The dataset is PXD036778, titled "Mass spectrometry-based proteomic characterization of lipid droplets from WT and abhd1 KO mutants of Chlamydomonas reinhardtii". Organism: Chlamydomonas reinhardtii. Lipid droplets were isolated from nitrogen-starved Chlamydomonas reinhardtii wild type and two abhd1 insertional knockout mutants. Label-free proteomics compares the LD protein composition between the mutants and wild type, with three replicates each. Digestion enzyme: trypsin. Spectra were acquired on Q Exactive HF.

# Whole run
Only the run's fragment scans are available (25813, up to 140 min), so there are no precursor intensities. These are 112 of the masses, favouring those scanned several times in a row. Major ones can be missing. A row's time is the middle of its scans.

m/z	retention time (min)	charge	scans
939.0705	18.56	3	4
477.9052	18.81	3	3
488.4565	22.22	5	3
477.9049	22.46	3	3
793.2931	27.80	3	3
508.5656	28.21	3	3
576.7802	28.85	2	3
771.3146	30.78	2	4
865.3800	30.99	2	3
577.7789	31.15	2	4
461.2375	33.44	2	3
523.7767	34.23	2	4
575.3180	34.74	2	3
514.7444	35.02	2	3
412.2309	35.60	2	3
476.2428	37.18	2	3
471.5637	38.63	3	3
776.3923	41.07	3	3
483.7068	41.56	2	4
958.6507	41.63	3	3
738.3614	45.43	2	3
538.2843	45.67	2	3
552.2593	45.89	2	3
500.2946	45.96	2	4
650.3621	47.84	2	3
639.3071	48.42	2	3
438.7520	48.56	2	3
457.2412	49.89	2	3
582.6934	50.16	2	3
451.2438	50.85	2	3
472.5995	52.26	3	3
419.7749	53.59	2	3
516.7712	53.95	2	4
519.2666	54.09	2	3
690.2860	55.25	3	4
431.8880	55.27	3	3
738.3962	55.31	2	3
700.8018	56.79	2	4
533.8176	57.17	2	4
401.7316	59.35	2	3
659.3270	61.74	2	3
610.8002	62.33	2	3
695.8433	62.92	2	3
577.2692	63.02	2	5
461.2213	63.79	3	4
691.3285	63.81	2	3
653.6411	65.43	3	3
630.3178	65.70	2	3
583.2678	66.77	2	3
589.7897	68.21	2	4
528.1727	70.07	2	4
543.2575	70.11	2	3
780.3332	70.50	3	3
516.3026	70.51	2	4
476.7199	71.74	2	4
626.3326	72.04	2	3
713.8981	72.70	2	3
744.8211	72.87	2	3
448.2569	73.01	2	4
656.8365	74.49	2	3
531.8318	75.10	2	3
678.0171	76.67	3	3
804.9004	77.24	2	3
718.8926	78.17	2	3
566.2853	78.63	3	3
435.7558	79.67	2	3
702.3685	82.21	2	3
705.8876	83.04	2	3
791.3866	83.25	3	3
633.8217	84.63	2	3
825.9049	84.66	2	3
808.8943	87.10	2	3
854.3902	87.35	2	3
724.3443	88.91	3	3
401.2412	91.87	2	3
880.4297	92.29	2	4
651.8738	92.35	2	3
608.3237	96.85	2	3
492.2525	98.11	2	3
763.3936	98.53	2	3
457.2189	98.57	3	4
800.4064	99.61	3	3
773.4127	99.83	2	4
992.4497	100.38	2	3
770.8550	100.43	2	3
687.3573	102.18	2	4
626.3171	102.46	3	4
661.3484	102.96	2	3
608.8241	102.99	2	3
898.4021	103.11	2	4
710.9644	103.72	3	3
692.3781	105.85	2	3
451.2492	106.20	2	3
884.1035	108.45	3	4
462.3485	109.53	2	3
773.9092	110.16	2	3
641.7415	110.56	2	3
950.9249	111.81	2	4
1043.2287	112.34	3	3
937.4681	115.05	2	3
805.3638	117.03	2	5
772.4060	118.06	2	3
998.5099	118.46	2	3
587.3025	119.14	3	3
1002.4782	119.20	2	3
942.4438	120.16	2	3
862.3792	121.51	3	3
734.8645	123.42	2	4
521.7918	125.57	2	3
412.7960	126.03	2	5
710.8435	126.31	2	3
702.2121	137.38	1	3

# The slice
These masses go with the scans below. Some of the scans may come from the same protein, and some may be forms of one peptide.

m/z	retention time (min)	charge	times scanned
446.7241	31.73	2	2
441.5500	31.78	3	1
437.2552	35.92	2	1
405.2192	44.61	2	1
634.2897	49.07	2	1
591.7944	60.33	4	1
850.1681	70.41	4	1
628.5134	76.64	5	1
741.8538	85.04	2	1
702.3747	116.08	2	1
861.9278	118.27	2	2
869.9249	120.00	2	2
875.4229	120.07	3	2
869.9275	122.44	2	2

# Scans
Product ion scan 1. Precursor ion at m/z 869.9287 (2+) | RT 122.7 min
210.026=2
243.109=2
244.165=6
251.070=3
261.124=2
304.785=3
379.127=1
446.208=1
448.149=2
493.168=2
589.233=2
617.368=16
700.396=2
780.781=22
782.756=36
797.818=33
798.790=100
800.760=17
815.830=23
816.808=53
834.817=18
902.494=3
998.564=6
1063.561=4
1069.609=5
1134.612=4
Rank 1: SM[+31.9898]QNLANALM[+15.9949]PYLPK
Chance of being right: 40%
Other candidates: none
Source protein: a variant or close relative of Uncharacterized protein (CHLRE_02g115900v5, A0A2K3E3A6), if the peptide is right
Peak labels:
ion	m/z
y2	244.165
b2	251.070
b3	379.127
b4	493.168
b5-NH3	589.233
y5	617.368
y9-CH4SO	998.564
y10-CH4SO	1069.609

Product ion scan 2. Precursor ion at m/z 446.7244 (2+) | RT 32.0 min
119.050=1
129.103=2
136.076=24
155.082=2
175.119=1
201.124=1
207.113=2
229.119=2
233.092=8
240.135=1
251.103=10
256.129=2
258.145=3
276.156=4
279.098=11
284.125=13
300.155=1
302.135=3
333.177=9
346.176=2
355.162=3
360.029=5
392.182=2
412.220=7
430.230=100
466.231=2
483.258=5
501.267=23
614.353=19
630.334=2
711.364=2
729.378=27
Rank 1: YDLAPGEK
Chance of being right: 99%
Other candidates: none
Source protein: Uncharacterized protein (CHLRE_02g115900v5, A0A2K3E3A6)
Peak labels:
ion	m/z
y1-H2O	129.103
imm. Y	136.076
int(PG)	155.082
int(DL-CO)	201.124
int(DL)	229.119
a2	251.103
y2-H2O	258.145
y2	276.156
b2	279.098
int(PGE)	284.125
int(DLA)	300.155
y3	333.177
int(APGE)	355.162
b3	392.182
y4-H2O	412.220
y4	430.230
y5-H2O	483.258
y5	501.267
y6	614.353
y7-H2O	711.364
y7	729.378

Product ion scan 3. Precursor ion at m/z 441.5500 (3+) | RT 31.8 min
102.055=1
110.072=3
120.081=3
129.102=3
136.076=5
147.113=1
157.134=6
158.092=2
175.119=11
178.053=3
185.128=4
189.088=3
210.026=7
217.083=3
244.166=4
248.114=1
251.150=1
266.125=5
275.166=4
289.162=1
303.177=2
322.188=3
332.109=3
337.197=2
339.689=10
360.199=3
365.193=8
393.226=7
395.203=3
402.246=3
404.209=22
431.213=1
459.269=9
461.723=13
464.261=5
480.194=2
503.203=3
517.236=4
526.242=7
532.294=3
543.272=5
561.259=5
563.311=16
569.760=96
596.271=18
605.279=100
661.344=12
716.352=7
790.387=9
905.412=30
Rank 1: LASEDEERAFR
Chance of being right: 99%
Other candidates: none
Source protein: Chlorophyll a-b binding protein CP29 (Lhcb4, Q93WD2)
Peak labels:
ion	m/z
imm. E	102.055
imm. F	120.081
a2	157.134
y1-NH3	158.092
y1	175.119
b2	185.128
int(SE-CO)	189.088
int(SE)	217.083
a3	244.166
y4(2+)	275.166
y2	322.188
int(SED)	332.109
y5(2+)	339.689
y3	393.226
y6-H2O(2+)	395.203
y6(2+)	404.209
y7(2+)	461.723
y8-H2O(2+)	517.236
y8(2+)	526.242
y4-NH3	532.294
y9(2+)	569.760
y10-H2O(2+)	596.271
y10(2+)	605.279
y5-NH3	661.344
y6-NH3	790.387
y7-NH3	905.412

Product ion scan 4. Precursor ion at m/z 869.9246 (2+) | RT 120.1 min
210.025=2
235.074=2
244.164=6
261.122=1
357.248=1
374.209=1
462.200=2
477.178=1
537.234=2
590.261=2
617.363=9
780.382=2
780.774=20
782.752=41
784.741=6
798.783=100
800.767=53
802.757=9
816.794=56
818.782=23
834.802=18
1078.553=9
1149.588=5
Rank 1: SM[+15.9949]QNLANALM[+31.9898]PYLPK
Chance of being right: 40%
Other candidates: none
Source protein: a variant or close relative of Uncharacterized protein (CHLRE_02g115900v5, A0A2K3E3A6), if the peptide is right
Peak labels:
ion	m/z
b2	235.074
y2	244.164
y3	357.248
b4	477.178
b5	590.261
y5	617.363
y9	1078.553
y10	1149.588

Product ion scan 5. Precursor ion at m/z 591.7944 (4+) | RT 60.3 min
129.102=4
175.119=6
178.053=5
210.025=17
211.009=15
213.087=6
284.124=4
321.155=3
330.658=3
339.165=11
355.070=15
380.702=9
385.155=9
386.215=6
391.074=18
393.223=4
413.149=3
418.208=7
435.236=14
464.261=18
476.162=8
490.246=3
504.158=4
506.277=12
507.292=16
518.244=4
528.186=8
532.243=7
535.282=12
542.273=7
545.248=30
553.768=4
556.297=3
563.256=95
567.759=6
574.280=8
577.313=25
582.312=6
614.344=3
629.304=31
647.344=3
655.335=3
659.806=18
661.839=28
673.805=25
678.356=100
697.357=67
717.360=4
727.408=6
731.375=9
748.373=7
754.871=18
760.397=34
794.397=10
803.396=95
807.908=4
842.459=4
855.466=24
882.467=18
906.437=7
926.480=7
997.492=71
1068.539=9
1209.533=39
Rank 1: HSPPSGPVPDAPDAERVEEHLK
Chance of being right: 90%
Other candidates: none
Source protein: Terpene cyclase/mutase family member (CHLRE_01g011100v5, A0A2K3E5J2)
Peak labels:
ion	m/z
y1-H2O	129.102
int(PDA)	284.124
b7(2+)	330.658
int(PPSG)	339.165
b6-H2O	545.248
b6	563.256
y5	655.335
y11(2+)	661.839
y12(2+)	697.357
y13(2+)	754.871
y14-H2O(2+)	794.397
y14(2+)	803.396

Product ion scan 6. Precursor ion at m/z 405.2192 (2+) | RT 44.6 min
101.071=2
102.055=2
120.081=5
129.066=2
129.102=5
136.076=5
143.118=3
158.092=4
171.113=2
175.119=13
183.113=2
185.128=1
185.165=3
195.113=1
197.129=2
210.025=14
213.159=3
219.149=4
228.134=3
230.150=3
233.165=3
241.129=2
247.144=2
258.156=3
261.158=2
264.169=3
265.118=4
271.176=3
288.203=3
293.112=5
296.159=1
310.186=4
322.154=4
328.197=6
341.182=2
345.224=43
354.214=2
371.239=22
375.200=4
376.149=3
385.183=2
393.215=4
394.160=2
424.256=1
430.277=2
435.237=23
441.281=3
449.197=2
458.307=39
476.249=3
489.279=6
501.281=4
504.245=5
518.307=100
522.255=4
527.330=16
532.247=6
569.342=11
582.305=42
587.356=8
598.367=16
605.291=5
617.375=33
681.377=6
Rank 1: GAVFLM[+15.9949]R
Chance of being right: 99%
Other candidates: none
Source protein: Terpene cyclase/mutase family member (CHLRE_01g011100v5, A0A2K3E5J2)
Peak labels:
ion	m/z
a2	101.071
imm. F	120.081
b2	129.066
y1-NH3	158.092
y1	175.119
b3	228.134
y2-CH4SO	258.156
y2	322.154
y3-CH4SO	371.239
b4	375.200
y3	435.237
y4-CH4SO	518.307
y4	582.305
y5-CH4SO	617.375
y5	681.377
Probably co-isolated: TKYETELGLR (3+, m/z 403.89): b2 230.150, y2 288.203, y3 345.224, b3 393.215, y4 458.307, b4 522.255

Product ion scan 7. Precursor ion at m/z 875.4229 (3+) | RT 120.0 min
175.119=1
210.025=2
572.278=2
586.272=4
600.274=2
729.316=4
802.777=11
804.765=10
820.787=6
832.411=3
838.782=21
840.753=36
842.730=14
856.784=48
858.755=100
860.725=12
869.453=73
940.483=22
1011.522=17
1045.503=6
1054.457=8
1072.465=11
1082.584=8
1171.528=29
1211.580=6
Rank 1: AHEYVEQSQVIEEAAAPLSAYYR
Chance of being right: 90%
Other candidates: none
Source protein: Terpene cyclase/mutase family member (CHLRE_01g011100v5, A0A2K3E5J2)
Peak labels:
ion	m/z
y1	175.119
y4	572.278
b10(2+)	586.272
b5	600.274
b6	729.316
y15-NH3(2+)	832.411
y7	869.453
y8	940.483
y9	1011.522
b9-H2O	1054.457
b9	1072.465
b10	1171.528

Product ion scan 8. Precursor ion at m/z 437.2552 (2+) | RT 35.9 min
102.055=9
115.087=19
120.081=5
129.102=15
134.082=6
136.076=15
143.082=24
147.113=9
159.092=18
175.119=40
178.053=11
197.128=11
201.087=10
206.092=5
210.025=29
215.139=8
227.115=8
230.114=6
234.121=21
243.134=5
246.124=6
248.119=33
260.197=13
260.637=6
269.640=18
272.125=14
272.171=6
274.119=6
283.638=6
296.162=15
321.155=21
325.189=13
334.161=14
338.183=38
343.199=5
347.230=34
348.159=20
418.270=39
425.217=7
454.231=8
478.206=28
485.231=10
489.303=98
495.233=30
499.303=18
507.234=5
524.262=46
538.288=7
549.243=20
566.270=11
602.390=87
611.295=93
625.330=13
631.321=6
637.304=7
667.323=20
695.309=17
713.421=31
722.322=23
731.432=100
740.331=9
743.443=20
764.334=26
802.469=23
Rank 1: AAEIAASLK
Chance of being right: 99%
Other candidates: none
Source protein: Terpene cyclase/mutase family member (CHLRE_01g011100v5, A0A2K3E5J2)
Peak labels:
ion	m/z
imm. E	102.055
a2	115.087
y1-H2O	129.102
b2	143.082
y1	147.113
int(AAS)	230.114
y2	260.197
b3	272.125
int(IAAS)	343.199
y3	347.230
y4	418.270
y5	489.303
y6	602.390
y7-H2O	713.421
y7	731.432
y8	802.469

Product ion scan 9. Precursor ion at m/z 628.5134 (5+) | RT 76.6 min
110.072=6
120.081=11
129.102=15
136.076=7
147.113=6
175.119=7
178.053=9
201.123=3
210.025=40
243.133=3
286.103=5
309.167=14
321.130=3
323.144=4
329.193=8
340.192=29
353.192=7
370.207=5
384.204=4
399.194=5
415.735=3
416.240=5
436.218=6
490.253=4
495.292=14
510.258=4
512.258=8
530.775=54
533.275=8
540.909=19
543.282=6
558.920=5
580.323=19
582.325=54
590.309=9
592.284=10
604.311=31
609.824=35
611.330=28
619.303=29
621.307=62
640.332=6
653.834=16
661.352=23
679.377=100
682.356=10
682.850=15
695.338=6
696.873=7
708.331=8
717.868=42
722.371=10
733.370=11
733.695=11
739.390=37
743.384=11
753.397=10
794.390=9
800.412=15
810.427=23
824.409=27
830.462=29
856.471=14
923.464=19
Rank 1: [+42.0106]-AAPVKAEDVHFVGAAAQQHNNFDPSGKYK
Chance of being right: 99%
Other candidates: none
Source protein: a variant or close relative of Uncharacterized protein (CHLRE_02g115900v5, A0A2K3E3A6)
Peak labels:
ion	m/z
imm. H	110.072
imm. F	120.081
y1-H2O	129.102
imm. Y	136.076
y1	147.113
y6(2+)	340.192
int(PSGK)	370.207
int(VHF)	384.204
y11(3+)	436.218
y4	495.292
b10(2+)	530.775
int(PSGKY)	533.275
y5	582.325
b11(2+)	604.311
int(PVKAED)	640.332
b12(2+)	653.834
y6	679.377
b13(2+)	682.356
b20(3+)	695.338
b14(2+)	717.868
b21(3+)	733.370
b15(2+)	753.397
y7	794.390
b8	824.409
y8-H2O	923.464

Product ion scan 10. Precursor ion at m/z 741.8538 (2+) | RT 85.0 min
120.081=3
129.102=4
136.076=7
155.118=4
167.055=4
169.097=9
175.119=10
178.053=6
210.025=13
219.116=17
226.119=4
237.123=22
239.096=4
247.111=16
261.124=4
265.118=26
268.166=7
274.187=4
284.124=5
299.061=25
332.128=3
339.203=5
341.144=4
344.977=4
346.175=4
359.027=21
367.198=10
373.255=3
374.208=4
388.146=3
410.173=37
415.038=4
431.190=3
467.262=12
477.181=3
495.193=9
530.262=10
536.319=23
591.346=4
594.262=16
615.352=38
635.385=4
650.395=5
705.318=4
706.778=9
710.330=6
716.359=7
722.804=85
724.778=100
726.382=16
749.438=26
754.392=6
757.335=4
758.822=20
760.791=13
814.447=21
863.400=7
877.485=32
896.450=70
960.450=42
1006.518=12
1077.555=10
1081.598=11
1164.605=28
Rank 1: M[+15.9949]VYLPM[+15.9949]SYVYGK
Chance of being right: 90%
Other candidates: none
Source protein: Terpene cyclase/mutase family member (CHLRE_01g011100v5, A0A2K3E5J2)
Peak labels:
ion	m/z
y1-H2O	129.102
imm. Y	136.076
a2	219.116
b2	247.111
b3-CH4SO	346.175
y3	367.198
b3	410.173
y6	716.359
y7	863.400
y8-CH4SO	896.450
y8	960.450

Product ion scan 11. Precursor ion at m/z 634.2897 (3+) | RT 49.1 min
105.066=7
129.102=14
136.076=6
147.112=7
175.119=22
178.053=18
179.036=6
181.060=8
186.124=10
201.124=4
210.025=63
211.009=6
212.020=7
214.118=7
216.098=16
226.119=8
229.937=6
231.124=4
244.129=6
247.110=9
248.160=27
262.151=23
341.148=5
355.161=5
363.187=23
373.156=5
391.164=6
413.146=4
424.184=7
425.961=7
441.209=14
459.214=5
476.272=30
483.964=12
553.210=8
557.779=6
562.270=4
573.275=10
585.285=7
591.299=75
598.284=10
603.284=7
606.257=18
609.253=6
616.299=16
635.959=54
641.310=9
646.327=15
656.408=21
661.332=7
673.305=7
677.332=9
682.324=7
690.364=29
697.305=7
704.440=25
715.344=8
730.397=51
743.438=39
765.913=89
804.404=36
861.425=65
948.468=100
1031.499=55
Rank 1: SQGSVM[+15.9949]VTM[+15.9949]SGNVDIDTK
Chance of being right: 99%
Other candidates: none
Source protein: Uncharacterized protein (CHLRE_02g115900v5, A0A2K3E3A6)
Peak labels:
ion	m/z
y1-H2O	129.102
y1	147.112
b2	216.098
int(GSV-H2O)	226.119
int(GSV)	244.129
y2	248.160
y3	363.187
int(GSVM[+15.9949])	391.164
b5-H2O	441.209
b5	459.214
y4	476.272
y5	591.299
b6	606.257
y6	690.364
y7	804.404
y8	861.425
y9	948.468
y10-CH4SO	1031.499

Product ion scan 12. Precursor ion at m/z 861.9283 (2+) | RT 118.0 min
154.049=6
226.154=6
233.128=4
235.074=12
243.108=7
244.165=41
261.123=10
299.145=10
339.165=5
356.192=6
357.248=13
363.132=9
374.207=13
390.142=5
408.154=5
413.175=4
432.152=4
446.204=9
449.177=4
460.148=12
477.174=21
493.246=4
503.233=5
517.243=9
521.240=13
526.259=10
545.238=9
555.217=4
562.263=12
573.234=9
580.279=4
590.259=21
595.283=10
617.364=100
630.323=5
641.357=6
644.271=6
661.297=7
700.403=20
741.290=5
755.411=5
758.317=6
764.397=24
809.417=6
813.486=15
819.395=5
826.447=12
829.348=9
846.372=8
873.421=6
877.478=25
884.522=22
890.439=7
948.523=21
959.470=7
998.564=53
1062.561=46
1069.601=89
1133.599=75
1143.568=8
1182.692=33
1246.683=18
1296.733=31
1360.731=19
Rank 1: SM[+15.9949]QNLANALM[+15.9949]PYLPK
Chance of being right: 99%
Other candidates: none
Source protein: a variant or close relative of Uncharacterized protein (CHLRE_02g115900v5, A0A2K3E3A6)
Peak labels:
ion	m/z
y2-H2O	226.154
int(PY-CO)	233.128
b2	235.074
int(QN)	243.108
y2	244.165
int(PY)	261.123
int(QNL)	356.192
y3	357.248
b3	363.132
int(PYL)	374.207
int(M[+15.9949]QN)	390.142
b4-CH4SO	413.175
int(NALM[+15.9949])	446.204
a4	449.177
b4-NH3	460.148
b4	477.174
int(LM[+15.9949]PY)	521.240
b5-CH4SO	526.259
a5	562.263
b5-NH3	573.234
b5	590.259
y5	617.364
b6-NH3	644.271
b6	661.297
y6-CH4SO	700.403
b7-NH3	758.317
y6	764.397
y7-CH4SO	813.486
b8-NH3	829.348
b8	846.372
y7	877.478
y8-CH4SO	884.522
y8	948.523
y9-CH4SO	998.564
y9	1062.561
y10-CH4SO	1069.601
y10	1133.599
y11-CH4SO	1182.692
y11	1246.683
y12-CH4SO	1296.733
y12	1360.731

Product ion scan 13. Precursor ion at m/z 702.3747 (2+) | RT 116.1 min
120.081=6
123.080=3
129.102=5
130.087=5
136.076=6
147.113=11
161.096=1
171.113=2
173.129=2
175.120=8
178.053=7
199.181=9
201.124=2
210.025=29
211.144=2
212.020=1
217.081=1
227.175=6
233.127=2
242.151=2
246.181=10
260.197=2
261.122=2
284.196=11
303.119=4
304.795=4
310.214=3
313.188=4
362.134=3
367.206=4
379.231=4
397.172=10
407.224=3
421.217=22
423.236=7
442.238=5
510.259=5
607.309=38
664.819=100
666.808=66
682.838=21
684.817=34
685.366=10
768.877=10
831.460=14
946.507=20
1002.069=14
Rank 1: LLGLAAEEPLC[+47.9847]VK
Chance of being right: 90%
Other candidates: none
Source protein: Terpene cyclase/mutase family member (CHLRE_01g011100v5, A0A2K3E5J2)
Peak labels:
ion	m/z
y1-H2O	129.102
y1-NH3	130.087
y1	147.113
a2	199.181
b2	227.175
y2	246.181
b3	284.196
y3	397.172
y4	510.259
y5	607.309

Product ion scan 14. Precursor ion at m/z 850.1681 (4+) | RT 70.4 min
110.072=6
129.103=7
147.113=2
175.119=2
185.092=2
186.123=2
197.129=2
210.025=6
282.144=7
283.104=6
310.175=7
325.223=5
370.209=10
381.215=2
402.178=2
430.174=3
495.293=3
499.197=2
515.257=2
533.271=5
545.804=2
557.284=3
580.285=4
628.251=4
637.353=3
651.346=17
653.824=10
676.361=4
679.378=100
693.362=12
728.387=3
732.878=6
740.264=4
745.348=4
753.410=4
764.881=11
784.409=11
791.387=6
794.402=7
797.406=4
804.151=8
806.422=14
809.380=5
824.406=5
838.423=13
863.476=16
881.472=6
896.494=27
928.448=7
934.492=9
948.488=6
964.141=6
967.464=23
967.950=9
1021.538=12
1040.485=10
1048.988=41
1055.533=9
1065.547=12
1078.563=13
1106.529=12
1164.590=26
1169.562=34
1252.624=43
Rank 1: [+42.0106]-AAPVKAEEVQVHYAGTAAQQHNNFDPSGKYK
Chance of being right: 99%
Other candidates: none
Source protein: Uncharacterized protein (CHLRE_02g115900v5, A0A2K3E3A6)
Peak labels:
ion	m/z
imm. H	110.072
y1-H2O	129.103
y1	147.113
b2	185.092
int(GK)	186.123
int(PV)	197.129
b3	282.144
y2	310.175
int(PVK)	325.223
int(PSGK)	370.209
b4	381.215
y4	495.293
int(PSGKY)	533.271
b12(2+)	651.346
y11(2+)	653.824
y6	679.378
b13(2+)	732.878
y20(3+)	745.348
y7	794.402
y29(4+)	804.151
b8	838.423
y18(2+)	967.464
y19-NH3(2+)	1040.485
y19(2+)	1048.988
y9	1055.533
b10	1065.547
b21-NH3(2+)	1106.529
y10	1169.562

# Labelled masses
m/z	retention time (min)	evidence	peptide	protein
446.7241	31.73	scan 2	YDLAPGEK	Uncharacterized protein (A0A2K3E3A6)
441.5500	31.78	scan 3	LASEDEERAFR	Lhcb4
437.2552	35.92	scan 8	AAEIAASLK	Terpene cyclase/mutase family member (A0A2K3E5J2)
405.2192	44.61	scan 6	GAVFLM[+15.9949]R	Terpene cyclase/mutase family member (A0A2K3E5J2)
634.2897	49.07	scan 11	SQGSVM[+15.9949]VTM[+15.9949]SGNVDIDTK	Uncharacterized protein (A0A2K3E3A6)
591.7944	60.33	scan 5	HSPPSGPVPDAPDAERVEEHLK	Terpene cyclase/mutase family member (A0A2K3E5J2)
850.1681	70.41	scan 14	[+42.0106]-AAPVKAEEVQVHYAGTAAQQHNNFDPSGKYK	Uncharacterized protein (A0A2K3E3A6)
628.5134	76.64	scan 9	[+42.0106]-AAPVKAEDVHFVGAAAQQHNNFDPSGKYK	a variant or close relative of Uncharacterized protein (A0A2K3E3A6)
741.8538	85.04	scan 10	M[+15.9949]VYLPM[+15.9949]SYVYGK	Terpene cyclase/mutase family member (A0A2K3E5J2)
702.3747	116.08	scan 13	LLGLAAEEPLC[+47.9847]VK	Terpene cyclase/mutase family member (A0A2K3E5J2)
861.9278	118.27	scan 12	SM[+15.9949]QNLANALM[+15.9949]PYLPK	a variant or close relative of Uncharacterized protein (A0A2K3E3A6)
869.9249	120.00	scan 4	SM[+15.9949]QNLANALM[+31.9898]PYLPK (only a guess)	a variant or close relative of Uncharacterized protein (A0A2K3E3A6), if the peptide is right
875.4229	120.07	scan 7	AHEYVEQSQVIEEAAAPLSAYYR	Terpene cyclase/mutase family member (A0A2K3E5J2)
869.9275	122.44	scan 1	SM[+31.9898]QNLANALM[+15.9949]PYLPK (only a guess)	a variant or close relative of Uncharacterized protein (A0A2K3E3A6), if the peptide is right

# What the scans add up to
- Scans 2, 9, 11, 12 and 14: 5 peptides of Uncharacterized protein (CHLRE_02g115900v5, A0A2K3E3A6) or of its close relatives. Scans 1 and 4 may belong here too.
- Scans 5, 6, 7, 8, 10 and 13: 6 peptides of Terpene cyclase/mutase family member (CHLRE_01g011100v5, A0A2K3E5J2). These scans cover residues 77-98, 186-198, 263-274, 440-462, 593-601 and 713-719 of its 774 residues.